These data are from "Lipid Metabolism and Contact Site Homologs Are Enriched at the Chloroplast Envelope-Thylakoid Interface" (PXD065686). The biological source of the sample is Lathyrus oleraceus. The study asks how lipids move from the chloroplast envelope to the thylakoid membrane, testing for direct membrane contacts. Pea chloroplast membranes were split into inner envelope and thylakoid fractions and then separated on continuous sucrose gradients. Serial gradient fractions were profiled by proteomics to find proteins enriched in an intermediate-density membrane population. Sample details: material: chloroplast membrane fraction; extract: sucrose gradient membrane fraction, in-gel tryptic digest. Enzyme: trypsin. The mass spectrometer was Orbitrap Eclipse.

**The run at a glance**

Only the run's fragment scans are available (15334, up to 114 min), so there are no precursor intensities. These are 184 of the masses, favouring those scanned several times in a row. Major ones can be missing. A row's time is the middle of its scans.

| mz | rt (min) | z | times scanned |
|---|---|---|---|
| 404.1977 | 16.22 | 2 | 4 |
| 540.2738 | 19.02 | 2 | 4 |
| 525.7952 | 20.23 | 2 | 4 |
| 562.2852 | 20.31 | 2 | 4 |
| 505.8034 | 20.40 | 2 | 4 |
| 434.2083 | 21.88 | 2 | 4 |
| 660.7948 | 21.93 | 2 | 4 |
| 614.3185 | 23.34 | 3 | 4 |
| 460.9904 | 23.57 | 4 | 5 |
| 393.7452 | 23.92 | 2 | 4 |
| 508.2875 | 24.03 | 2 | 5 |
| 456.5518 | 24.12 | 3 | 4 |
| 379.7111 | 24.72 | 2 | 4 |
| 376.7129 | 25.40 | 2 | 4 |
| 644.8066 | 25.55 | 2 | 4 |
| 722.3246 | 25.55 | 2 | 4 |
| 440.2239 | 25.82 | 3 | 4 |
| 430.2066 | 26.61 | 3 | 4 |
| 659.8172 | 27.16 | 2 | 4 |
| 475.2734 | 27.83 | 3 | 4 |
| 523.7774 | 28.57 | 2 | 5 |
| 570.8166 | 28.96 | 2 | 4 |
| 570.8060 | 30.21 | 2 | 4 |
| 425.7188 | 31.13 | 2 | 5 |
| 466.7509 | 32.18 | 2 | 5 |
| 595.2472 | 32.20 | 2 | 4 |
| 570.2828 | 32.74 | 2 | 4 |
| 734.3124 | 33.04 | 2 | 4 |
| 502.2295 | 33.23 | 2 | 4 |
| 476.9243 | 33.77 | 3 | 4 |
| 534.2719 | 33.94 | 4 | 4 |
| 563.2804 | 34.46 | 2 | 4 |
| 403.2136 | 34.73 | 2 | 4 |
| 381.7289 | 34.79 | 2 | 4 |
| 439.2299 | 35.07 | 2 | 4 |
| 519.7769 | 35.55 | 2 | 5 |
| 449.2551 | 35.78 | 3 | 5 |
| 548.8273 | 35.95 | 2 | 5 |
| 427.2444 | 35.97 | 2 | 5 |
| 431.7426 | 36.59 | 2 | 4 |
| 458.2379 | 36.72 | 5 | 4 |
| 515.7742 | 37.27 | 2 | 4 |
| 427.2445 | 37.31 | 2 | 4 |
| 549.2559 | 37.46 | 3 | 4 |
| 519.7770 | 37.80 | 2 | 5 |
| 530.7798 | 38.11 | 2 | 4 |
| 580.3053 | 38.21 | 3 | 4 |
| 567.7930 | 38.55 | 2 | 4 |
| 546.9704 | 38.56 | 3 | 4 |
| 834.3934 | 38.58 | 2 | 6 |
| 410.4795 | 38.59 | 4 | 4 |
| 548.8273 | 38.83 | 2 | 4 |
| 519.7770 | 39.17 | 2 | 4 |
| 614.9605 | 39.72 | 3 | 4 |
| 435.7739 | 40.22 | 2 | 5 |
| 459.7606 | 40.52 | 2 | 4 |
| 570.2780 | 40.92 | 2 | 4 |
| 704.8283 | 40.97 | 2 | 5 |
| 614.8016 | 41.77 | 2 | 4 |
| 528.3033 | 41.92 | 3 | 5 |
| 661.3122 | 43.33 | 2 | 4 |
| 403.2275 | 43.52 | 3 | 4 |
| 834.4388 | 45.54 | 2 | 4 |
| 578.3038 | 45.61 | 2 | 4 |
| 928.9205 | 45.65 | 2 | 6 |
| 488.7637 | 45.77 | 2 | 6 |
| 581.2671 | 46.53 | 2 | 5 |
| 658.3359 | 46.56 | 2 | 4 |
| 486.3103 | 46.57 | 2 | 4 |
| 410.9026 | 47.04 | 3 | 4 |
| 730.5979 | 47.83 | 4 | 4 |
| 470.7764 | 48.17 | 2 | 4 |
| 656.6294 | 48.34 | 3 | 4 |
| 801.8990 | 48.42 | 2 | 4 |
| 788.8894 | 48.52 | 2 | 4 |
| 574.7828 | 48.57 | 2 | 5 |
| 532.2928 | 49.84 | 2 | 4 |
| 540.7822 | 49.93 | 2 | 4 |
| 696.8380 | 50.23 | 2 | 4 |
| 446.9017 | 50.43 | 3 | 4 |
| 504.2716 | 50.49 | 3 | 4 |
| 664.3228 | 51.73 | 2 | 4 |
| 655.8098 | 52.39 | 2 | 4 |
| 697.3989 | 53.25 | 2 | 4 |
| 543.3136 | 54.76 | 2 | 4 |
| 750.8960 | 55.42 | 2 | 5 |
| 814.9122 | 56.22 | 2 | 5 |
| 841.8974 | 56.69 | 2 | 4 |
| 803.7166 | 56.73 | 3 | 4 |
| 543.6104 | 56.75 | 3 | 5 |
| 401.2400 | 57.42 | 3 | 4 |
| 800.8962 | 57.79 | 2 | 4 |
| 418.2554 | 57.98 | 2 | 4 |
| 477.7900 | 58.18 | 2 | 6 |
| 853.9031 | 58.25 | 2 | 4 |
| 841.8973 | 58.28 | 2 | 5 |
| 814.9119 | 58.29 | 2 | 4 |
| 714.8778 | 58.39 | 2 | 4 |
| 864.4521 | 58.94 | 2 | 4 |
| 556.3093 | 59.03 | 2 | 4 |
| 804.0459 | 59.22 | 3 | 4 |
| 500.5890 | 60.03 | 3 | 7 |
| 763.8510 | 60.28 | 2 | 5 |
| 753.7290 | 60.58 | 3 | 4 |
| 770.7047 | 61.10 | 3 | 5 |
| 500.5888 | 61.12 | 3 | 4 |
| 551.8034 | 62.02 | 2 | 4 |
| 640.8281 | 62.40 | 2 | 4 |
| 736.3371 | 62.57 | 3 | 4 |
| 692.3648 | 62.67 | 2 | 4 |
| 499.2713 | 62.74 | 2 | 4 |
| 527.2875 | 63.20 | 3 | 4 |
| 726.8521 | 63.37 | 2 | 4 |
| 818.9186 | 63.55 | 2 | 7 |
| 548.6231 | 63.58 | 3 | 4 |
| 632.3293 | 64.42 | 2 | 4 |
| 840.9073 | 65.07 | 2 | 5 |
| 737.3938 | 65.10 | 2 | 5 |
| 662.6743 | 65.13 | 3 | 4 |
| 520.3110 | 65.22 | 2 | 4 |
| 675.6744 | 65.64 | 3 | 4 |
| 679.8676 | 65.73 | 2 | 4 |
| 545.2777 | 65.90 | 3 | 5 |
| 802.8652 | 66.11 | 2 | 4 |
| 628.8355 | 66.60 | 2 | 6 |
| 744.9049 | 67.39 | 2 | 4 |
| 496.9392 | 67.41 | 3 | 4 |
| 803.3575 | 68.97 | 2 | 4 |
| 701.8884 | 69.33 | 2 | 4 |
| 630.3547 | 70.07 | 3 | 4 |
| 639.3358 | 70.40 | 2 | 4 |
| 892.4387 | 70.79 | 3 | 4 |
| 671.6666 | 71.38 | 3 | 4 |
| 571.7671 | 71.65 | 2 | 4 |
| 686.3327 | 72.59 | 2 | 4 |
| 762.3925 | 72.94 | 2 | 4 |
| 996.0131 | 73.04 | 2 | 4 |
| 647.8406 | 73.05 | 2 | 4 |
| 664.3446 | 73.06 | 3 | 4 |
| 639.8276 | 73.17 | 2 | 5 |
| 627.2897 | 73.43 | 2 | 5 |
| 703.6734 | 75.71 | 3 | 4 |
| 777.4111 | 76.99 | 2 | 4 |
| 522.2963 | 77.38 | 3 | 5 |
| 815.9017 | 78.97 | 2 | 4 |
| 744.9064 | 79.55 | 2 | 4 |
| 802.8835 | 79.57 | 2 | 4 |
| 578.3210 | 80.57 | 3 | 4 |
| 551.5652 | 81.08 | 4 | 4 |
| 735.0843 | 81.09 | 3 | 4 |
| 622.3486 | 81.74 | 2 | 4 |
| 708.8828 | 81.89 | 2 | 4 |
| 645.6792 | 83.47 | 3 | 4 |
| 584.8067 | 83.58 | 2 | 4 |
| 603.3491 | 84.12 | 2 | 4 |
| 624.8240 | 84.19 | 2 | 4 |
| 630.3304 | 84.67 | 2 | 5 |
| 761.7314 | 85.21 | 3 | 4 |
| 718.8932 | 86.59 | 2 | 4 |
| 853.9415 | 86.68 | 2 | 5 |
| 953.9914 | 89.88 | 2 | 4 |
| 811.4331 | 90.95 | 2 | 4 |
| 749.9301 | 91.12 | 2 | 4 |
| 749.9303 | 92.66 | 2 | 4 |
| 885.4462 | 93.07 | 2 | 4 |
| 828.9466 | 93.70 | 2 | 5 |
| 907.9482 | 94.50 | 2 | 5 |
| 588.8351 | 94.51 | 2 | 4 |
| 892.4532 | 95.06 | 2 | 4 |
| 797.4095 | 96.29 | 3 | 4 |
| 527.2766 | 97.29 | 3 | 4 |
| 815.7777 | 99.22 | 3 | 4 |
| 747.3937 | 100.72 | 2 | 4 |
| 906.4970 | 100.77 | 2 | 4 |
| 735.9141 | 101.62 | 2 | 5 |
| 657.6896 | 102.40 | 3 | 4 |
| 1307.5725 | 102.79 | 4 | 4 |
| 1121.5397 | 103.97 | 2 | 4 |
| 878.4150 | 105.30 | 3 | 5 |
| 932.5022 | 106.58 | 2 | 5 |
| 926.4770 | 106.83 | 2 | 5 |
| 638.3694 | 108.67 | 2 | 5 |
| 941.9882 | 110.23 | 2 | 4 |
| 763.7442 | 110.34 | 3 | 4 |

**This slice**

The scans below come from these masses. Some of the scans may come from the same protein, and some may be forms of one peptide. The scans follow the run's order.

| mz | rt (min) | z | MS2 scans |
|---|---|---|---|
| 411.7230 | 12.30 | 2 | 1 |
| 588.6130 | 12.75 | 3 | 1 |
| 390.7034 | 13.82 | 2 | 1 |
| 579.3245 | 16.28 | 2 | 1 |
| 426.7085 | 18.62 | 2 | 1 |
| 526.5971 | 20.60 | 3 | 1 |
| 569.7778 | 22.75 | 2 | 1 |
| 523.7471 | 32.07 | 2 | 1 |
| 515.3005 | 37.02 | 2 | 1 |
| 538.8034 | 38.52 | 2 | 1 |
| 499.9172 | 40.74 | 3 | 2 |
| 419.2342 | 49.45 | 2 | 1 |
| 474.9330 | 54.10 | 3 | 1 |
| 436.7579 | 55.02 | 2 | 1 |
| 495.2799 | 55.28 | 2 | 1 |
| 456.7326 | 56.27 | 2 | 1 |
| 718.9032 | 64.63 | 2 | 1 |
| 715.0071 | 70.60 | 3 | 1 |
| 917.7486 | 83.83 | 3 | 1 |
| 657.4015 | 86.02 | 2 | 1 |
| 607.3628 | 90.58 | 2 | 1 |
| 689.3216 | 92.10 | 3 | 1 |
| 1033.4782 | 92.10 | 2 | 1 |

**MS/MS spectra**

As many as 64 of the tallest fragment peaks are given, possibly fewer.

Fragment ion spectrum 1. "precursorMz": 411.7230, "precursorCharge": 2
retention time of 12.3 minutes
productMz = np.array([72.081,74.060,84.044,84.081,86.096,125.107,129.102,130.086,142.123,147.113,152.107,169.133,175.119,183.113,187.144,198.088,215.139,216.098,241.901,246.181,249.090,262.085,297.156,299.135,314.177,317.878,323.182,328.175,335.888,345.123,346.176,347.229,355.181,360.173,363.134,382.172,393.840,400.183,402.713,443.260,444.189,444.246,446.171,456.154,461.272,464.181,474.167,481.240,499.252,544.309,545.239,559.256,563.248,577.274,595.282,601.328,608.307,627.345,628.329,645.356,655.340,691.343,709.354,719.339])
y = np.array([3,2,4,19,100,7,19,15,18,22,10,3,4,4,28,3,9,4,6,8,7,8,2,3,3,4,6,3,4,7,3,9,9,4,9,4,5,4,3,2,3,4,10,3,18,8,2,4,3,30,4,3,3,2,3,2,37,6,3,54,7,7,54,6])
First choice: LTM[+15.9949]NTVK
How sure: 99%
From: Polyamine N-acetyltransferase 1 (KIW84_072501, A0A9D4VMG0)
Peak identities: 72.081 [imm(V)], 74.060 [imm(T)], 84.081 [imm(K-NH3)], 86.096 [imm(L/I)], 129.102 [y1-H2O], 130.086 [y1-NH3], 147.113 [y1], 187.144 [a2], 198.088 [NT-H2O internal], 215.139 [b2], 216.098 [NT internal], 246.181 [y2], 249.090 [TM[+15.9949] internal], 262.085 [M[+15.9949]N internal], 323.182 [y6-CH4SO^2+], 345.123 [TM[+15.9949]N-H2O internal], 346.176 [y6-H2O^2+], 347.229 [y3], 355.181 [y6^2+], 363.134 [TM[+15.9949]N internal], 443.260 [y4-H2O], 444.246 [y4-NH3], 461.272 [y4], 464.181 [TM[+15.9949]NT internal], 544.309 [y5-CH4SO], 559.256 [b5-H2O], 608.307 [y5], 645.356 [y6-CH4SO], 691.343 [y6-H2O], 709.354 [y6]

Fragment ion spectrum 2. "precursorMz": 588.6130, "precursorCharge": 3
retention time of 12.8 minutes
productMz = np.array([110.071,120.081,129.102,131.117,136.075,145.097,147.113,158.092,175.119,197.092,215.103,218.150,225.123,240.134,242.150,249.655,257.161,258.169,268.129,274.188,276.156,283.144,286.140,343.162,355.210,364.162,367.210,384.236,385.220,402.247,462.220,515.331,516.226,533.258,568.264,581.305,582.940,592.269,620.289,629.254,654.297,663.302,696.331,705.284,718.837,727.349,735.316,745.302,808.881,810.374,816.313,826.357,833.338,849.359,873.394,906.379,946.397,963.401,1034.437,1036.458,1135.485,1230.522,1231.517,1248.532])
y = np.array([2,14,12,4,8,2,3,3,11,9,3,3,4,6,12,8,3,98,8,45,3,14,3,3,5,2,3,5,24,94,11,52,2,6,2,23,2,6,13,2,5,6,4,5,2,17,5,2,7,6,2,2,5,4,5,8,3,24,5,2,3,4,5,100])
First choice: FYKEEEKNDPEHAK
How sure: 99%
From: Phosphoglycerate kinase (KIW84_010283, A0A9D5B9J8)
Peak identities: 110.071 [imm(H)], 120.081 [imm(F)], 129.102 [y1-H2O], 136.075 [imm(Y)], 147.113 [y1], 218.150 [y2], 283.144 [a2], 355.210 [y3], 581.305 [y5], 582.940 [p-NH3^3+], 592.269 [b9^2+], 654.297 [y11-H2O^2+], 663.302 [y11^2+], 696.331 [y6], 718.837 [y12-NH3^2+], 727.349 [y12^2+], 808.881 [y13^2+], 810.374 [y7], 826.357 [b6]

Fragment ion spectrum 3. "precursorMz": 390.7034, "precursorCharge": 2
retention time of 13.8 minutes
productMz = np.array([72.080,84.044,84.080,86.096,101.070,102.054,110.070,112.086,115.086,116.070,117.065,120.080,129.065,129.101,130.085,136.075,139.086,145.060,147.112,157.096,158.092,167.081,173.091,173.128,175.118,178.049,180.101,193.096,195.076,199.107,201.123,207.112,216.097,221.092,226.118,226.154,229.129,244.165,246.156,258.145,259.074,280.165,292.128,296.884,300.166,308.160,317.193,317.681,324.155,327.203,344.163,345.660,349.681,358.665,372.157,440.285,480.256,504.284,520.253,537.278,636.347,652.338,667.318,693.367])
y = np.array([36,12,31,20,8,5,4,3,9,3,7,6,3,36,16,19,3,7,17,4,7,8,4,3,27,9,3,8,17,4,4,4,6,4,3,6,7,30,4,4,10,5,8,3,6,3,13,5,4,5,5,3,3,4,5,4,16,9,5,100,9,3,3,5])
First choice: SGVGYAAR
How sure: 99%
From: Uncharacterized protein (KIW84_070198, A0A9D4VFM4)
Peak identities: 72.080 [imm(V)], 112.086 [imm(R-NH3)], 117.065 [a2], 129.101 [GV-CO internal], 136.075 [imm(Y)], 145.060 [b2], 157.096 [GV internal], 158.092 [y1-NH3], 175.118 [y1], 193.096 [GY-CO internal], 221.092 [GY internal], 226.118 [b3-H2O], 229.129 [y2-NH3], 246.156 [y2], 292.128 [GYA internal], 300.166 [y3-NH3], 317.193 [y3], 480.256 [y4], 520.253 [y5-NH3], 537.278 [y5], 636.347 [y6], 693.367 [y7]

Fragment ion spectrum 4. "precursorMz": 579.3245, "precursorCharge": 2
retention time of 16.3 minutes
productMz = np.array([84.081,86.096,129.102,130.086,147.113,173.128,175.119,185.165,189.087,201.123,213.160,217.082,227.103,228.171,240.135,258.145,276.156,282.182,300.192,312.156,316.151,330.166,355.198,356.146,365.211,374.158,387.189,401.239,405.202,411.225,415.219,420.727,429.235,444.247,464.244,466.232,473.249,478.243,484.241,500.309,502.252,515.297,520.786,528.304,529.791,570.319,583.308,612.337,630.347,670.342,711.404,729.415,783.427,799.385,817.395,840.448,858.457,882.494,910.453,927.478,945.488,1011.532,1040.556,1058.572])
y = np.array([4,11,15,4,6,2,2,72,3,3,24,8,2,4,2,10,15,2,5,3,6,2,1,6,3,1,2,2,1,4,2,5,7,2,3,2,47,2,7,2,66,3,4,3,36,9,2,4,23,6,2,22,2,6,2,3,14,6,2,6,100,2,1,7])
First choice: VLSEVKPEEK
How sure: 99%
From: Polyamine N-acetyltransferase 1 (KIW84_072501, A0A9D4VMG0)
Peak identities: 84.081 [imm(K-NH3)], 86.096 [imm(L/I)], 129.102 [y1-H2O], 130.086 [y1-NH3], 147.113 [y1], 173.128 [LS-CO internal], 185.165 [a2], 189.087 [SE-CO internal], 201.123 [LS internal], 213.160 [b2], 217.082 [SE internal], 227.103 [PE internal], 228.171 [VK internal], 258.145 [y2-H2O], 276.156 [y2], 282.182 [b3-H2O], 300.192 [b3], 312.156 [LSE-H2O internal], 316.151 [SEV internal], 330.166 [LSE internal], 355.198 [KPE internal], 356.146 [PEE internal], 365.211 [y6^2+], 387.189 [y3-H2O], 401.239 [a4], 405.202 [y3], 411.225 [b4-H2O], 420.727 [y7-H2O^2+], 429.235 [b4], 444.247 [SEVK internal], 464.244 [y8-H2O^2+], 473.249 [y8^2+], 484.241 [y4-H2O], 500.309 [a5], 502.252 [y4], 520.786 [y9-H2O^2+], 528.304 [b5], 529.791 [y9^2+], 570.319 [p-H2O^2+], 612.337 [y5-H2O], 630.347 [y5], 711.404 [y6-H2O], 729.415 [y6], 840.448 [y7-H2O], 858.457 [y7], 882.494 [b8], 927.478 [y8-H2O], 945.488 [y8], 1011.532 [b9], 1040.556 [y9-H2O], 1058.572 [y9]

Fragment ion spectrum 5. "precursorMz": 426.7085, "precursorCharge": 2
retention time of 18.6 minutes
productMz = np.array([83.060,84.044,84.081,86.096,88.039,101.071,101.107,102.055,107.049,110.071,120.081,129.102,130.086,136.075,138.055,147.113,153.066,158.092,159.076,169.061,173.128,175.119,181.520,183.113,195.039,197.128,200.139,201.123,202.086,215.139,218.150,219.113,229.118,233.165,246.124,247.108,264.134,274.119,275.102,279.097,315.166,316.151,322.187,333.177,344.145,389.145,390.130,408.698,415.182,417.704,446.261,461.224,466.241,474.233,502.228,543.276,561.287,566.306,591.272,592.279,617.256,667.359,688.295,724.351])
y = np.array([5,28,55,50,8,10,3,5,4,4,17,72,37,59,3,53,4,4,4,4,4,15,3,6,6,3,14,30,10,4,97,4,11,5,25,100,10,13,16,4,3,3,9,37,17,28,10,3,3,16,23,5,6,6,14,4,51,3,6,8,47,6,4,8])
First choice: QYDLDAK
How sure: 99%
From: Uncharacterized protein (KIW84_010002, A0A9D4YP09)
Peak identities: 84.044 [imm(Q-NH3)], 84.081 [imm(K-NH3)], 86.096 [imm(L/I)], 88.039 [imm(D)], 101.071 [a1], 101.107 [imm(K)], 129.102 [y1-H2O], 130.086 [y1-NH3], 136.075 [imm(Y)], 147.113 [y1], 200.139 [y2-H2O], 201.123 [y2-NH3], 218.150 [y2], 229.118 [DL internal], 264.134 [a2], 274.119 [b2-H2O], 275.102 [b2-NH3], 279.097 [YD internal], 315.166 [y3-H2O], 316.151 [y3-NH3], 333.177 [y3], 344.145 [DLD internal], 389.145 [b3-H2O], 390.130 [b3-NH3], 415.182 [DLDA internal], 417.704 [p-H2O^2+], 446.261 [y4], 502.228 [b4-H2O], 543.276 [y5-H2O], 561.287 [y5], 617.256 [b5-H2O], 688.295 [b6-H2O], 724.351 [y6]

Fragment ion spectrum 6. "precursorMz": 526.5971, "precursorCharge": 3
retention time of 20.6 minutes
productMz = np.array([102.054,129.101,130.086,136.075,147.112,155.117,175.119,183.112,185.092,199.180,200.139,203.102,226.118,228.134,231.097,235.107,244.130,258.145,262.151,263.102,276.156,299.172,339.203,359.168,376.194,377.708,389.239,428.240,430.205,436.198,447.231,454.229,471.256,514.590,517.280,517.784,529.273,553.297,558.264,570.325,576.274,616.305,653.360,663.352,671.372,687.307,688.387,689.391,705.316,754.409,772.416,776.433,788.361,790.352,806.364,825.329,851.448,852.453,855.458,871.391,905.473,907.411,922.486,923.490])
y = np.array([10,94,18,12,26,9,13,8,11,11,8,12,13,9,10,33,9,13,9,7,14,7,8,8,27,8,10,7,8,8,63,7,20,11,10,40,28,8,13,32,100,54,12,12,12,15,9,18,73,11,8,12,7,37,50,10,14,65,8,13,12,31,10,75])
First choice: no confident match

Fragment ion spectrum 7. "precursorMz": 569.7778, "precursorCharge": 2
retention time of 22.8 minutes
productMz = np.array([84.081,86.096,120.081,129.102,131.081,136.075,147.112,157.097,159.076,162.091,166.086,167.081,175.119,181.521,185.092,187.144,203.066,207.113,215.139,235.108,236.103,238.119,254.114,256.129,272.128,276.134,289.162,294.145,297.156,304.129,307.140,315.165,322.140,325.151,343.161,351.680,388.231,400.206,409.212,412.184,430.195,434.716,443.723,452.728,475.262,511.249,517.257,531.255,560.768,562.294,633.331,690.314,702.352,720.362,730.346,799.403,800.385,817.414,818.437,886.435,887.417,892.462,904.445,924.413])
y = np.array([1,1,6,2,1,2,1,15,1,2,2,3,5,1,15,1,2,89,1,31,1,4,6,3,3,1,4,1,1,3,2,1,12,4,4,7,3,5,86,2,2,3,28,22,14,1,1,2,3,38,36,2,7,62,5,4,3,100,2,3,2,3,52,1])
First choice: SFSPSASSVNR
How sure: 99%
From: PROP1-like PPR domain-containing protein (KIW84_074136, A0A9D4ZY80)
Peak identities: 120.081 [imm(F)], 131.081 [SA-CO internal], 157.097 [SP-CO internal], 159.076 [SA internal], 167.081 [SP-H2O internal], 175.119 [y1], 185.092 [SP internal], 207.113 [a2], 235.108 [b2], 238.119 [PSA-H2O internal], 256.129 [PSA internal], 289.162 [y2], 294.145 [a3], 304.129 [b3-H2O], 322.140 [b3], 343.161 [SPSA internal], 351.680 [y7-H2O^2+], 388.231 [y3], 400.206 [y8-H2O^2+], 409.212 [y8^2+], 430.195 [PSASS internal], 443.723 [y9-H2O^2+], 452.728 [y9^2+], 475.262 [y4], 517.257 [y10-H2O^2+], 560.768 [p-H2O^2+], 562.294 [y5], 633.331 [y6], 702.352 [y7-H2O], 720.362 [y7], 799.403 [y8-H2O], 800.385 [y8-NH3], 817.414 [y8], 886.435 [y9-H2O], 887.417 [y9-NH3], 904.445 [y9]

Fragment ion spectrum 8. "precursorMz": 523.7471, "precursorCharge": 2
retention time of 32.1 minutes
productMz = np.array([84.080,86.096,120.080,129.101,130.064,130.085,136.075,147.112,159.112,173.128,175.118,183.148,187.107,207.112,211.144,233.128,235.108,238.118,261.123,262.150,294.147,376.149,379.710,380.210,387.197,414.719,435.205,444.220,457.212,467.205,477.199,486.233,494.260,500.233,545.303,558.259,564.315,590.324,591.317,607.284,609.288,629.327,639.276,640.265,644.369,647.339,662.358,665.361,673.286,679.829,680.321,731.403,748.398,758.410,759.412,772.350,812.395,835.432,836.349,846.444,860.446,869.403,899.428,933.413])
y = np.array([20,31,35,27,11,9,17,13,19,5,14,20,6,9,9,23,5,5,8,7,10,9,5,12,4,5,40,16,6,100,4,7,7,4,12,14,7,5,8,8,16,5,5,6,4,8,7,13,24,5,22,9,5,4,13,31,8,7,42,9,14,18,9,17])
First choice: LPYDTYM[+15.9949]K
How sure: 99%
From: PROP1-like PPR domain-containing protein (KIW84_074136, A0A9D4ZY80)
Peak identities: 84.080 [imm(K-NH3)], 86.096 [imm(L/I)], 129.101 [y1-H2O], 130.085 [y1-NH3], 136.075 [imm(Y)], 147.112 [y1], 183.148 [a2], 211.144 [b2], 294.147 [y2], 376.149 [PYD internal], 435.205 [y7-CH4SO^2+], 457.212 [y3], 467.205 [y7^2+], 477.199 [PYDT internal], 494.260 [y4-CH4SO], 558.259 [y4], 609.288 [y5-CH4SO], 640.265 [PYDTY internal], 673.286 [y5], 772.350 [y6-CH4SO], 836.349 [y6], 869.403 [y7-CH4SO], 933.413 [y7]
Apparently also in the isolation window: SVESVAIEGR (2+), giving 175.118 [y1], 187.107 [b2], 545.303 [y5], 644.369 [y6], 731.403 [y7], 860.446 [y8]

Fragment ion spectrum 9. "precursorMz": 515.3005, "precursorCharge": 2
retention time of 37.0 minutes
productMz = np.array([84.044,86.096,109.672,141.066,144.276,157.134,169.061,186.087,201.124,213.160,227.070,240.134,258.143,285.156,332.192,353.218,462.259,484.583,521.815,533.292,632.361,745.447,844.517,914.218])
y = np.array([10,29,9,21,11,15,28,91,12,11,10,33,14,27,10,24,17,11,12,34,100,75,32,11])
First choice: ANVIVASVEK
How sure: 99%
From: Protein DJ-1 C (KIW84_073214, A0A9D4VNJ2)
Peak identities: 84.044 [imm(E-H2O)], 86.096 [imm(L/I)], 169.061 [b2-NH3], 186.087 [b2], 213.160 [VI internal], 258.143 [y2-H2O], 285.156 [b3], 462.259 [y4], 533.292 [y5], 632.361 [y6], 745.447 [y7], 844.517 [y8]

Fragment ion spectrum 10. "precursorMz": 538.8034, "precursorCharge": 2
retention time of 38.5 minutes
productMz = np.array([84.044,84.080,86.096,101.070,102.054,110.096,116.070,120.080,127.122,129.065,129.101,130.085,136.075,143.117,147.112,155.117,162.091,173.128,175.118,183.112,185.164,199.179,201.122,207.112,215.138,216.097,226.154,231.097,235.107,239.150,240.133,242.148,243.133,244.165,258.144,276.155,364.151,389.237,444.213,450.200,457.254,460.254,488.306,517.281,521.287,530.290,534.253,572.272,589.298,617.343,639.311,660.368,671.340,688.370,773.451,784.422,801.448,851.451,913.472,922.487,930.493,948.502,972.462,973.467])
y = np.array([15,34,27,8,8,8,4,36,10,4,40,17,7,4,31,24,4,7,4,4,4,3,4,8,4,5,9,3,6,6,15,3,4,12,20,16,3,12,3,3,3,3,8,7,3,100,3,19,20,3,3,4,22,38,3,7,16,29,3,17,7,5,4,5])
First choice: none found

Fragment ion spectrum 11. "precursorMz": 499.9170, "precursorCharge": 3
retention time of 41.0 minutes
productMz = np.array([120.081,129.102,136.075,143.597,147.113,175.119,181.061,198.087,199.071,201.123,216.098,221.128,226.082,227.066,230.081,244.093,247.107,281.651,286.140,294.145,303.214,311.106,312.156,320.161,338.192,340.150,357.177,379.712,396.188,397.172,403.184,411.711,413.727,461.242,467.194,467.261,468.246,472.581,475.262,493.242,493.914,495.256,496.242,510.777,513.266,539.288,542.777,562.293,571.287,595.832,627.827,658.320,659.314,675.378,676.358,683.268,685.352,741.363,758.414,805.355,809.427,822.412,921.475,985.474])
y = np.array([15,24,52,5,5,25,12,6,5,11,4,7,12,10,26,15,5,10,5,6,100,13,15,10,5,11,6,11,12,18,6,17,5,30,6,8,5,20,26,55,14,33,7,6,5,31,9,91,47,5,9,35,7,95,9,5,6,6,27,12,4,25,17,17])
First choice: QDIGVYM[+15.9949]LSGDKR
How sure: 99%
From: Polyamine N-acetyltransferase 1 (KIW84_072501, A0A9D4VMG0)
Peak identities: 136.075 [imm(Y)], 143.597 [y2-NH3^2+], 175.119 [y1], 201.123 [LS internal], 216.098 [a2], 226.082 [b2-H2O], 227.066 [b2-NH3], 244.093 [b2], 281.651 [y5^2+], 286.140 [DIG internal], 303.214 [y2], 311.106 [YM[+15.9949] internal], 320.161 [GVY internal], 338.192 [y6^2+], 340.150 [b3-NH3], 357.177 [b3], 379.712 [y7-CH4SO^2+], 396.188 [b4-H2O], 397.172 [b4-NH3], 411.711 [y7^2+], 461.242 [y8-CH4SO^2+], 467.194 [GVYM[+15.9949] internal], 475.262 [y4], 493.242 [y8^2+], 493.914 [p-H2O^3+], 495.256 [b5-H2O], 496.242 [b5-NH3], 510.777 [y9-CH4SO^2+], 513.266 [b5], 539.288 [y10-CH4SO^2+], 542.777 [y9^2+], 562.293 [y5], 571.287 [y10^2+], 595.832 [y11-CH4SO^2+], 627.827 [y11^2+], 658.320 [b6-H2O], 675.378 [y6], 758.414 [y7-CH4SO], 805.355 [b7-H2O], 822.412 [y7], 921.475 [y8-CH4SO], 985.474 [y8]

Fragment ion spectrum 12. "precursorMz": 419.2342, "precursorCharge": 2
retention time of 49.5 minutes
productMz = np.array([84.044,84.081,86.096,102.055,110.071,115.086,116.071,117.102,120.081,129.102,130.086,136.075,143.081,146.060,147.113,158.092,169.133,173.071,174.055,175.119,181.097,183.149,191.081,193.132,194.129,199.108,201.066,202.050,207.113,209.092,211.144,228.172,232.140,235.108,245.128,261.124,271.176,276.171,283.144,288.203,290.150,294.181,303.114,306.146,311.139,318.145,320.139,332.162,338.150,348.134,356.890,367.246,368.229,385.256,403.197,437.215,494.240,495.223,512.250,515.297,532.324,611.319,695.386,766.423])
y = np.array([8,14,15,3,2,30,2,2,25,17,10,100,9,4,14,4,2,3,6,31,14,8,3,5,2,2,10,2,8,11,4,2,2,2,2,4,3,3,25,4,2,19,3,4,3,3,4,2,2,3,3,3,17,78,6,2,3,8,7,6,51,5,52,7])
First choice: AAYFPIR
How sure: 99%
From: AAA+ ATPase domain-containing protein (KIW84_052307, A0A9D4WPY2)
Peak identities: 86.096 [imm(L/I)], 115.086 [a2], 120.081 [imm(F)], 136.075 [imm(Y)], 143.081 [b2], 158.092 [y1-NH3], 175.119 [y1], 183.149 [PI-CO internal], 207.113 [AY-CO internal], 211.144 [PI internal], 235.108 [AY internal], 245.128 [FP internal], 271.176 [y2-NH3], 283.144 [YF-CO internal], 288.203 [y2], 306.146 [b3], 311.139 [YF internal], 367.246 [y3-H2O], 368.229 [y3-NH3], 385.256 [y3], 515.297 [y4-NH3], 532.324 [y4], 695.386 [y5], 766.423 [y6]

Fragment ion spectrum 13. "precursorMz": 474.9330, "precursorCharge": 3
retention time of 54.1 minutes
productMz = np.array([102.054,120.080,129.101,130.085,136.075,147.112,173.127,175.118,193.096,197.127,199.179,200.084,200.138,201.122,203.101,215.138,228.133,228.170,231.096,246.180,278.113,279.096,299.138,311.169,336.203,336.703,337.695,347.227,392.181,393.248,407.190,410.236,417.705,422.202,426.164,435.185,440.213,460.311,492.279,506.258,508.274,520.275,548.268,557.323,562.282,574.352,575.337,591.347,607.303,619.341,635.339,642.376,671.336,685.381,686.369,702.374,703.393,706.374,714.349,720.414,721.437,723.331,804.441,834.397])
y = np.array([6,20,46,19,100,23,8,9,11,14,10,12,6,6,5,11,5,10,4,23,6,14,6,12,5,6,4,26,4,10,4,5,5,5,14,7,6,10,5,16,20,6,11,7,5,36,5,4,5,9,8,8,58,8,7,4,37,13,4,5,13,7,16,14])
First choice: VKYDLTENLTVK
How sure: 99%
From: Uncharacterized protein (KIW84_070198, A0A9D4VFM4)
Peak identities: 102.054 [imm(E)], 129.101 [y1-H2O], 130.085 [y1-NH3], 136.075 [imm(Y)], 147.112 [y1], 173.127 [TV-CO internal], 197.127 [LT-H2O internal], 200.138 [NL-CO internal], 201.122 [TV internal], 203.101 [TE-CO internal], 215.138 [LT internal], 228.133 [NL internal], 228.170 [b2], 231.096 [TE internal], 246.180 [y2], 279.096 [YD internal], 347.227 [y3], 392.181 [YDL internal], 407.190 [KYD internal], 460.311 [y4], 506.258 [b4], 520.275 [KYDL internal], 557.323 [y5-NH3], 574.352 [y5], 591.347 [a5], 619.341 [b5], 685.381 [y6-H2O], 686.369 [y6-NH3], 702.374 [b6-H2O], 703.393 [y6], 804.441 [y7]

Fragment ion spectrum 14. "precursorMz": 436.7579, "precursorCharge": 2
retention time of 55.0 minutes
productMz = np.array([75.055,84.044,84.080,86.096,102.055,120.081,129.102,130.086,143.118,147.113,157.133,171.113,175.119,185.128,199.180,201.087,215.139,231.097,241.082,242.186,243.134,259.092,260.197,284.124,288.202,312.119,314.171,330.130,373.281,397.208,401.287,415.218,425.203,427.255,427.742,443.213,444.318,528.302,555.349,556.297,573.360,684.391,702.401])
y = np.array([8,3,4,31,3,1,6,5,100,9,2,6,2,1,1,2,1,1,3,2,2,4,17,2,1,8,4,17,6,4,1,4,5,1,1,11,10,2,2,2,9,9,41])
First choice: GIEEALLK
How sure: 99%
From: THIF-type NAD/FAD binding fold domain-containing protein (KIW84_053544, A0A9D4WT99)
Peak identities: 84.044 [imm(E-H2O)], 84.080 [imm(K-NH3)], 86.096 [imm(L/I)], 102.055 [imm(E)], 129.102 [y1-H2O], 130.086 [y1-NH3], 143.118 [a2], 147.113 [y1], 157.133 [AL-CO internal], 171.113 [b2], 185.128 [AL internal], 201.087 [EA internal], 215.139 [IE-CO internal], 231.097 [EE-CO internal], 241.082 [EE-H2O internal], 242.186 [y2-H2O], 243.134 [IE internal], 259.092 [EE internal], 260.197 [y2], 312.119 [EEA-H2O internal], 314.171 [EAL internal], 330.130 [EEA internal], 373.281 [y3], 427.255 [EALL internal], 443.213 [IEEA internal], 444.318 [y4], 555.349 [y5-H2O], 573.360 [y5], 684.391 [y6-H2O], 702.401 [y6]

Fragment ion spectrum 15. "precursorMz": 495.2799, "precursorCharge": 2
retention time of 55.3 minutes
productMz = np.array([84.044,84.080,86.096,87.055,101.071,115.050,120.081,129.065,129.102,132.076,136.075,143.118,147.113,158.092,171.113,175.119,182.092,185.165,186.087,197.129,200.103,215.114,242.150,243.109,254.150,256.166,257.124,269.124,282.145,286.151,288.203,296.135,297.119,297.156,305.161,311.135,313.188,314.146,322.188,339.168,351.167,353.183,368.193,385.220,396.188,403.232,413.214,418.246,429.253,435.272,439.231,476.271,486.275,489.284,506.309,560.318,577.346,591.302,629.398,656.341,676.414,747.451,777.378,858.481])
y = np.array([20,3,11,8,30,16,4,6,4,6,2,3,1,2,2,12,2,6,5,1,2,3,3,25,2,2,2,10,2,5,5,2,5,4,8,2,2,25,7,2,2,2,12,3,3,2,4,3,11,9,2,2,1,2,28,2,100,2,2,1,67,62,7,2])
First choice: GGQAVAALFR
How sure: 99%
From: PROP1-like PPR domain-containing protein (KIW84_074136, A0A9D4ZY80)
Peak identities: 84.044 [imm(Q-NH3)], 86.096 [imm(L/I)], 87.055 [a2], 101.071 [imm(Q)], 115.050 [b2], 120.081 [imm(F)], 143.118 [AV-CO internal], 158.092 [y1-NH3], 171.113 [AV internal], 175.119 [y1], 186.087 [GQ internal], 200.103 [QA internal], 215.114 [a3], 242.150 [AVA internal], 243.109 [b3], 256.166 [AAL internal], 257.124 [GQA internal], 286.151 [a4], 296.135 [b4-H2O], 297.119 [b4-NH3], 305.161 [y2-NH3], 313.188 [AVAA internal], 314.146 [b4], 322.188 [y2], 385.220 [a5], 396.188 [b5-NH3], 403.232 [AALF internal], 413.214 [b5], 418.246 [y3-NH3], 435.272 [y3], 486.275 [p-H2O^2+], 489.284 [y4-NH3], 506.309 [y4], 560.318 [y5-NH3], 577.346 [y5], 676.414 [y6], 747.451 [y7], 858.481 [y8-NH3]

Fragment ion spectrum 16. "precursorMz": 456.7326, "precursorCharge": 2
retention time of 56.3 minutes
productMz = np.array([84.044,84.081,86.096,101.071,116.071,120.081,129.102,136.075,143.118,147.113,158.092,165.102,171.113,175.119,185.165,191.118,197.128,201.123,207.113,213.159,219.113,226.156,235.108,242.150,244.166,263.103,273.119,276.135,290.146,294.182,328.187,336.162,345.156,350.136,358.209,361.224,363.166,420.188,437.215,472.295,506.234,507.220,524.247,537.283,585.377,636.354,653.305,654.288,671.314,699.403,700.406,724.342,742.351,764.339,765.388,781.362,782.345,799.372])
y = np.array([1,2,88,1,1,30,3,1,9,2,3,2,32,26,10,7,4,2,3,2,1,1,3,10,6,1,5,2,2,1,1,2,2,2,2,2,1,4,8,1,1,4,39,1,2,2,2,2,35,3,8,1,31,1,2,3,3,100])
First choice: IGAFSFDR
How sure: 99%
From: AIG1-type G domain-containing protein (KIW84_050072, A0A9D4WIU8)
Peak identities: 86.096 [imm(L/I)], 120.081 [imm(F)], 143.118 [a2], 158.092 [y1-NH3], 171.113 [b2], 175.119 [y1], 191.118 [AF-CO internal], 207.113 [FS-CO internal], 219.113 [AF internal], 235.108 [FS internal], 242.150 [b3], 263.103 [FD internal], 273.119 [y2-NH3], 276.135 [GAF internal], 290.146 [y2], 336.162 [y5^2+], 350.136 [SFD internal], 363.166 [y6-NH3^2+], 420.188 [y3-NH3], 437.215 [y3], 506.234 [y4-H2O], 507.220 [y4-NH3], 524.247 [y4], 653.305 [y5-H2O], 654.288 [y5-NH3], 671.314 [y5], 724.342 [y6-H2O], 742.351 [y6], 781.362 [y7-H2O], 782.345 [y7-NH3], 799.372 [y7]

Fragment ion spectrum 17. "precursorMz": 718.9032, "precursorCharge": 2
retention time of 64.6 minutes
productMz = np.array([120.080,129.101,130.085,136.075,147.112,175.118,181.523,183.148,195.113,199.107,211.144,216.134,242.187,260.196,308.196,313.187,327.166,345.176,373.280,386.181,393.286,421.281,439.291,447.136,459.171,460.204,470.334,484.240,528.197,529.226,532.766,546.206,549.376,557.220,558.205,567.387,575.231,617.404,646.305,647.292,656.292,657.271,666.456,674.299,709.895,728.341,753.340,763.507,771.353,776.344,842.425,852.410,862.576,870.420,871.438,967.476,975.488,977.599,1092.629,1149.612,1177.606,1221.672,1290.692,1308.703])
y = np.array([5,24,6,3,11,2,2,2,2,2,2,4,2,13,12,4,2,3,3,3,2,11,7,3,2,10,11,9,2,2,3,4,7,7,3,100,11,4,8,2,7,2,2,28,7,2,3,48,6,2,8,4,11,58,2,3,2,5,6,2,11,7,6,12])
First choice: KSEDDVPVPPLLK
How sure: 99%
From: Protein RETICULATA, chloroplastic (KIW84_034296, A0A9D4Y2F9)
Peak identities: 129.101 [y1-H2O], 130.085 [y1-NH3], 147.112 [y1], 183.148 [PL-CO internal], 195.113 [PP internal], 199.107 [b2-NH3], 211.144 [PL internal], 216.134 [b2], 242.187 [y2-H2O], 260.196 [y2], 308.196 [PPL internal], 327.166 [b3-H2O], 345.176 [b3], 373.280 [y3], 386.181 [b7^2+], 421.281 [PPLL internal], 447.136 [SEDD internal], 459.171 [EDDV internal], 460.204 [b4], 470.334 [y4], 484.240 [b9^2+], 532.766 [b10^2+], 557.220 [b5-H2O], 558.205 [b5-NH3], 567.387 [y5], 575.231 [b5], 617.404 [PVPPLL internal], 646.305 [a6], 656.292 [b6-H2O], 657.271 [b6-NH3], 666.456 [y6], 674.299 [b6], 709.895 [p-H2O^2+], 753.340 [b7-H2O], 763.507 [y7], 771.353 [b7], 842.425 [a8], 852.410 [b8-H2O], 862.576 [y8], 870.420 [b8], 967.476 [b9], 977.599 [y9], 1092.629 [y10], 1149.612 [a11], 1177.606 [b11], 1221.672 [y11], 1290.692 [b12], 1308.703 [y12]

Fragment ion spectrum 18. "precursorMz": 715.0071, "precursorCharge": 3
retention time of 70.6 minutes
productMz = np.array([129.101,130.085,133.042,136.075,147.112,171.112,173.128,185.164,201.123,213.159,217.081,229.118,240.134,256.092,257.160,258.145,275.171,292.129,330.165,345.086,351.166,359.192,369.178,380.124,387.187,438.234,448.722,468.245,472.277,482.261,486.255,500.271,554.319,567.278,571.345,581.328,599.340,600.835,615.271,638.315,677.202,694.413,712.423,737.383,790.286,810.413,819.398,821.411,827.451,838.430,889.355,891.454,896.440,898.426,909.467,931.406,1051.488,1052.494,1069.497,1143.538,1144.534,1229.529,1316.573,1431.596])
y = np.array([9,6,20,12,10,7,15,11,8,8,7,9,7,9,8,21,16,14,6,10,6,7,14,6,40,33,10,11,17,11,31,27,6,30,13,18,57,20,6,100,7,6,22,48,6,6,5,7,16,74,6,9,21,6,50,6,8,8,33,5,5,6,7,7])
First choice: IGSEIVIDSC[+57.0215]C[+57.0215]ATVAEYQK
How sure: 99%
From: Protein RETICULATA, chloroplastic (KIW84_034296, A0A9D4Y2F9)
Peak identities: 129.101 [y1-H2O], 130.085 [y1-NH3], 133.042 [imm(C(cam))], 136.075 [imm(Y)], 147.112 [y1], 171.112 [b2], 173.128 [TV-CO internal], 185.164 [IV-CO internal], 201.123 [TV internal], 213.159 [IV internal], 217.081 [SE internal], 229.118 [ID internal], 240.134 [b3-H2O], 257.160 [y2-H2O], 258.145 [b3], 275.171 [y2], 292.129 [YQ internal], 330.165 [SEI internal], 359.192 [a4], 369.178 [b4-H2O], 387.187 [b4], 438.234 [y3], 472.277 [a5], 482.261 [b5-H2O], 500.271 [b5], 567.278 [y4], 571.345 [a6], 581.328 [b6-H2O], 599.340 [b6], 615.271 [y10^2+], 638.315 [y5], 694.413 [b7-H2O], 712.423 [b7], 737.383 [y6], 821.411 [y7-NH3], 827.451 [b8], 838.430 [y7], 891.454 [y8-H2O], 909.467 [y8], 1051.488 [y9-H2O], 1052.494 [y9-H2O M+1], 1069.497 [y9], 1229.529 [y10], 1431.596 [y12]

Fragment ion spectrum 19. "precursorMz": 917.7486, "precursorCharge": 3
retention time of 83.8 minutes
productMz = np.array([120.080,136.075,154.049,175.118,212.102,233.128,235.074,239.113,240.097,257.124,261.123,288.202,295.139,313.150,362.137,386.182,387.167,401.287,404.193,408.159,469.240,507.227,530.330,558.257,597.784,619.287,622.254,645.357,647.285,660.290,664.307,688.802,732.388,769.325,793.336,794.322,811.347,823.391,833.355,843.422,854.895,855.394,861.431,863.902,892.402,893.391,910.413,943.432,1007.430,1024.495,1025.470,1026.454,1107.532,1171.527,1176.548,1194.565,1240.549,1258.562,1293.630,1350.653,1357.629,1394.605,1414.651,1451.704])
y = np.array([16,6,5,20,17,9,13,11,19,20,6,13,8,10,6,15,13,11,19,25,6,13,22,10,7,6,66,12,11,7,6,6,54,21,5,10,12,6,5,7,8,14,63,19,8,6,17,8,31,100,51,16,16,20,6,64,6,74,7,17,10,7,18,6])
First choice: QQFPYM[+15.9949]VDPNTGVSM[+15.9949]YESDEIIR
How sure: 99%
From: GST N-terminal domain-containing protein (KIW84_062223, A0A9D4W6H8)
Peak identities: 120.080 [imm(F)], 136.075 [imm(Y)], 175.118 [y1], 212.102 [PN internal], 233.128 [PY-CO internal], 235.074 [SM[+15.9949] internal], 239.113 [b2-H2O], 240.097 [b2-NH3], 257.124 [b2], 261.123 [PY internal], 288.202 [y2], 295.139 [PNT-H2O internal], 313.150 [PNT internal], 362.137 [M[+15.9949]VD internal], 386.182 [b3-H2O], 387.167 [b3-NH3], 401.287 [y3], 404.193 [b3], 408.159 [PYM[+15.9949] internal], 469.240 [PNTGV internal], 507.227 [PYM[+15.9949]V internal], 530.330 [y4], 622.254 [PYM[+15.9949]VD internal], 645.357 [y5], 647.285 [b5-NH3], 664.307 [b5], 732.388 [y6], 793.336 [b6-H2O], 794.322 [b6-NH3], 811.347 [b6], 843.422 [y7-H2O], 854.895 [y15-H2O^2+], 855.394 [y15-NH3^2+], 861.431 [y7], 863.902 [y15^2+], 892.402 [b7-H2O], 893.391 [b7-NH3], 910.413 [b7], 1007.430 [b8-H2O], 1024.495 [y8], 1107.532 [y9-CH4SO], 1171.527 [y9], 1194.565 [y10-CH4SO], 1240.549 [y10-H2O], 1258.562 [y10], 1293.630 [y11-CH4SO], 1350.653 [y12-CH4SO], 1357.629 [y11], 1394.605 [b12], 1414.651 [y12], 1451.704 [y13-CH4SO]

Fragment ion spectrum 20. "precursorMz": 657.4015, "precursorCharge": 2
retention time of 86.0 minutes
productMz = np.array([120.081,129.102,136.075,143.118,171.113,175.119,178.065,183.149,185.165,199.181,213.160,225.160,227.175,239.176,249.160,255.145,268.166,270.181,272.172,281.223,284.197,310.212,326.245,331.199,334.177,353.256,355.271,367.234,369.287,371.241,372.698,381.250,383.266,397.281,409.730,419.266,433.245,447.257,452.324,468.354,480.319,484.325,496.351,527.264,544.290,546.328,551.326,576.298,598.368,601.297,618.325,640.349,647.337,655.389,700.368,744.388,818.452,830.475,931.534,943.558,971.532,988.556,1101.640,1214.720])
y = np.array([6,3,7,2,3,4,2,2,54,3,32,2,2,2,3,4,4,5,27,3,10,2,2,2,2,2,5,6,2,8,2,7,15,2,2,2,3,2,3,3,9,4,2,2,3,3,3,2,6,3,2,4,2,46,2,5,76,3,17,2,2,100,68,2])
First choice: VIIGLYGNLVPR
How sure: 99%
From: Cytochrome P450 monooxygenase 28 (KIW84_010534, A0A9D4YPN0)
Peak identities: 136.075 [imm(Y)], 143.118 [IG-CO internal], 171.113 [IG internal], 175.119 [y1], 185.165 [a2], 199.181 [II-CO internal], 213.160 [b2], 227.175 [II internal], 255.145 [y2-NH3], 272.172 [y2], 284.197 [IIG internal], 310.212 [LVP internal], 326.245 [b3], 334.177 [GLY internal], 355.271 [a4], 371.241 [y3], 383.266 [b4], 397.281 [IIGL internal], 409.730 [y7^2+], 447.257 [IGLY internal], 468.354 [a5], 484.325 [y4], 496.351 [b5], 551.326 [y10^2+], 598.368 [y5], 655.389 [y6], 818.452 [y7], 830.475 [b8], 931.534 [y8], 943.558 [b9], 971.532 [y9-NH3], 988.556 [y9], 1101.640 [y10], 1214.720 [y11]

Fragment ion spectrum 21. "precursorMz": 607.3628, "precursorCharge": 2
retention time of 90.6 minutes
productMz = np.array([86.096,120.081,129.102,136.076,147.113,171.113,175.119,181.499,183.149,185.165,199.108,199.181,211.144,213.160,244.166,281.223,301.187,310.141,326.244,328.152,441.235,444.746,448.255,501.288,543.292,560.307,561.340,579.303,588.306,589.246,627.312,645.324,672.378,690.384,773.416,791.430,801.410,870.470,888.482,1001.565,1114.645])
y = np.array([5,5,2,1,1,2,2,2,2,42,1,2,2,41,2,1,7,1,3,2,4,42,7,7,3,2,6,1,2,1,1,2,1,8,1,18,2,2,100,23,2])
First choice: VLLPTELFGPK
How sure: 99%
From: FAS1 domain-containing protein (KIW84_057584, A0A9D4X3K2)
Peak identities: 86.096 [imm(L/I)], 120.081 [imm(F)], 129.102 [y1-H2O], 147.113 [y1], 171.113 [PT-CO internal], 183.149 [LP-CO internal], 185.165 [a2], 199.108 [PT internal], 211.144 [LP internal], 213.160 [b2], 244.166 [y2], 301.187 [y3], 310.141 [PTE-H2O internal], 326.244 [b3], 328.152 [PTE internal], 441.235 [LPTE internal], 444.746 [y8^2+], 448.255 [y4], 501.288 [y9^2+], 561.340 [y5], 588.306 [PTELF internal], 645.324 [PTELFG internal], 672.378 [y6-H2O], 690.384 [y6], 773.416 [y7-H2O], 791.430 [y7], 870.470 [y8-H2O], 888.482 [y8], 1001.565 [y9], 1114.645 [y10]

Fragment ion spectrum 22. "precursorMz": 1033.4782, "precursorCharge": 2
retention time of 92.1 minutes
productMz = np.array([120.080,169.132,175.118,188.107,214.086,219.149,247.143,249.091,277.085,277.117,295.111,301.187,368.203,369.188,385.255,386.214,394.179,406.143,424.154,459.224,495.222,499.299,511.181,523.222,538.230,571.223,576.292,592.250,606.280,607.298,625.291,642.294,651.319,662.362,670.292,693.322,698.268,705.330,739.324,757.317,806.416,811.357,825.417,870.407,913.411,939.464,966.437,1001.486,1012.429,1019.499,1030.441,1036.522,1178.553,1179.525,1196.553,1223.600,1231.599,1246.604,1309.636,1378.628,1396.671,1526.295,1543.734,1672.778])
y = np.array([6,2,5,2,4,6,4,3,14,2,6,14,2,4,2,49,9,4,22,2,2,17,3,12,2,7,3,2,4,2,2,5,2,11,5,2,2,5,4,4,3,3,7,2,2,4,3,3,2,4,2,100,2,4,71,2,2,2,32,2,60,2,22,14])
First choice: VFM[+15.9949]EFSLC[+57.0215]PNYYLPNR
How sure: 99%
From: Cytochrome P450 monooxygenase 28 (KIW84_010534, A0A9D4YPN0)
Peak identities: 120.080 [imm(F)], 175.118 [y1], 219.149 [a2], 247.143 [b2], 249.091 [M[+15.9949]E-CO internal], 277.085 [M[+15.9949]E internal], 277.117 [EF internal], 295.111 [FM[+15.9949] internal], 368.203 [y3-H2O], 369.188 [y3-NH3], 386.214 [y3], 394.179 [b3], 406.143 [FM[+15.9949]E-H2O internal], 424.154 [FM[+15.9949]E internal], 459.224 [b4-CH4SO], 499.299 [y4], 523.222 [b4], 538.230 [PNYY internal], 571.223 [FM[+15.9949]EF internal], 642.294 [a5], 662.362 [y5], 670.292 [b5], 693.322 [b6-CH4SO], 757.317 [b6], 870.407 [b7], 939.464 [y7], 966.437 [b8-CH4SO], 1001.486 [p-CH4SO^2+], 1012.429 [b8-H2O], 1019.499 [y8-NH3], 1030.441 [b8], 1036.522 [y8], 1179.525 [y9-NH3], 1196.553 [y9], 1309.636 [y10], 1396.671 [y11], 1543.734 [y12], 1672.778 [y13]

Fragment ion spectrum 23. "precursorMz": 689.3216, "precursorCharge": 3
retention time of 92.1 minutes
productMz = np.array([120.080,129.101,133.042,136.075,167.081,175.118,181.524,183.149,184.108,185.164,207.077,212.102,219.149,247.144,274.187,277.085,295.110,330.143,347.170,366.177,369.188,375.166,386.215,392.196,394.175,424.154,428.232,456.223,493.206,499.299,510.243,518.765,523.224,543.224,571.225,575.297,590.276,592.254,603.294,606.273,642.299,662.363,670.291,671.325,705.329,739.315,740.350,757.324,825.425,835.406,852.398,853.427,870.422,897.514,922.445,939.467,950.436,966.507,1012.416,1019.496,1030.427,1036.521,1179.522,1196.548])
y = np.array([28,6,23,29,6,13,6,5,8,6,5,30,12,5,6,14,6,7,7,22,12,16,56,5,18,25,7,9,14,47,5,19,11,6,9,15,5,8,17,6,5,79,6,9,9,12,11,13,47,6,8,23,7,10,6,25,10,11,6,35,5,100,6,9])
Same neutral mass as scan 22, at another charge and at about the same time. Shared peaks include that scan's b6, y1, y3, y4, y5, y7, y8 and y9.
First choice: VFM[+15.9949]EFSLC[+57.0215]PNYYLPNR
How sure: 99%
From: Cytochrome P450 monooxygenase 28 (KIW84_010534, A0A9D4YPN0)
Peak identities: 120.080 [imm(F)], 133.042 [imm(C(cam))], 136.075 [imm(Y)], 175.118 [y1], 184.108 [PN-CO internal], 212.102 [PN internal], 219.149 [a2], 247.144 [b2], 277.085 [M[+15.9949]E internal], 295.110 [FM[+15.9949] internal], 369.188 [y3-NH3], 375.166 [PNY internal], 386.215 [y3], 394.175 [b3], 424.154 [FM[+15.9949]E internal], 499.299 [y4], 518.765 [y8^2+], 523.224 [b4], 571.225 [FM[+15.9949]EF internal], 642.299 [a5], 662.363 [y5], 670.291 [b5], 739.315 [b6-H2O], 757.324 [b6], 825.425 [y6], 852.398 [b7-H2O], 922.445 [y7-NH3], 939.467 [y7], 1019.496 [y8-NH3], 1036.521 [y8], 1179.522 [y9-NH3], 1196.548 [y9]

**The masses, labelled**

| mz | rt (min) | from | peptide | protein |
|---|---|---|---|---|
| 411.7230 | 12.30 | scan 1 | LTM[+15.9949]NTVK | Polyamine N-acetyltransferase 1 (A0A9D4VMG0) |
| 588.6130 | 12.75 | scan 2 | FYKEEEKNDPEHAK | Phosphoglycerate kinase (A0A9D5B9J8) |
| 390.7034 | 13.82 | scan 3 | SGVGYAAR | Uncharacterized protein (A0A9D4VFM4) |
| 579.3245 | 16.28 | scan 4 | VLSEVKPEEK | Polyamine N-acetyltransferase 1 (A0A9D4VMG0) |
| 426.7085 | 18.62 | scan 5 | QYDLDAK | Uncharacterized protein (A0A9D4YP09) |
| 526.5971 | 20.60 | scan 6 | not assigned | - |
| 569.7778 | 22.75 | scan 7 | SFSPSASSVNR | PROP1-like PPR domain-containing protein (A0A9D4ZY80) |
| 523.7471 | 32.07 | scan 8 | LPYDTYM[+15.9949]K | PROP1-like PPR domain-containing protein (A0A9D4ZY80) |
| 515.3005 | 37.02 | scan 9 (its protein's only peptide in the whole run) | ANVIVASVEK | Protein DJ-1 C (A0A9D4VNJ2) (rests on one peptide) |
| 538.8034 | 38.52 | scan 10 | not assigned | - |
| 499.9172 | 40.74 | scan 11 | QDIGVYM[+15.9949]LSGDKR | Polyamine N-acetyltransferase 1 (A0A9D4VMG0) |
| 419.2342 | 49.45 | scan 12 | AAYFPIR | AAA+ ATPase domain-containing protein (A0A9D4WPY2) |
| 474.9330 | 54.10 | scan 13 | VKYDLTENLTVK | Uncharacterized protein (A0A9D4VFM4) |
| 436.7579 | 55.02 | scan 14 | GIEEALLK | THIF-type NAD/FAD binding fold domain-containing protein (A0A9D4WT99) |
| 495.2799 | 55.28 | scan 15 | GGQAVAALFR | PROP1-like PPR domain-containing protein (A0A9D4ZY80) |
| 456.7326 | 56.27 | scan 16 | IGAFSFDR | AIG1-type G domain-containing protein (A0A9D4WIU8) |
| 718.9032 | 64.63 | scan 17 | KSEDDVPVPPLLK | Protein RETICULATA, chloroplastic (A0A9D4Y2F9) |
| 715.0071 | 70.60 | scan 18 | IGSEIVIDSC[+57.0215]C[+57.0215]ATVAEYQK | Protein RETICULATA, chloroplastic (A0A9D4Y2F9) |
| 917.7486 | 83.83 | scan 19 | QQFPYM[+15.9949]VDPNTGVSM[+15.9949]YESDEIIR | GST N-terminal domain-containing protein (A0A9D4W6H8) |
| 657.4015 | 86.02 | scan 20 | VIIGLYGNLVPR | Cytochrome P450 monooxygenase 28 (A0A9D4YPN0) |
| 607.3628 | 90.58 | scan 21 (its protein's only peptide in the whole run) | VLLPTELFGPK | FAS1 domain-containing protein (A0A9D4X3K2) (rests on one peptide) |
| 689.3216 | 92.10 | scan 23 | VFM[+15.9949]EFSLC[+57.0215]PNYYLPNR | Cytochrome P450 monooxygenase 28 (A0A9D4YPN0) |
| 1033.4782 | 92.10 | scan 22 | VFM[+15.9949]EFSLC[+57.0215]PNYYLPNR | Cytochrome P450 monooxygenase 28 (A0A9D4YPN0) |

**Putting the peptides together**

- Scans 1, 4 and 11: 3 peptides of Polyamine N-acetyltransferase 1 (KIW84_072501, A0A9D4VMG0). These scans cover residues 740-752, 769-778 and 846-852 of its 941 residues.
- Scans 3 and 13: 2 peptides of Uncharacterized protein (KIW84_070198, A0A9D4VFM4). These scans cover residues 118-129 and 193-200 of its 309 residues.
- Scans 7, 8 and 15: 3 peptides of PROP1-like PPR domain-containing protein (KIW84_074136, A0A9D4ZY80). These scans cover residues 317-327, 953-960 and 1078-1087 of its 1154 residues.
- Scans 17 and 18: 2 peptides of Protein RETICULATA, chloroplastic (KIW84_034296, A0A9D4Y2F9). These scans cover residues 235-253 and 366-378 of its 447 residues.
- Scans 20, 22 and 23: 2 peptides of Cytochrome P450 monooxygenase 28 (KIW84_010534, A0A9D4YPN0). These scans cover residues 62-77 and 96-107 of its 301 residues.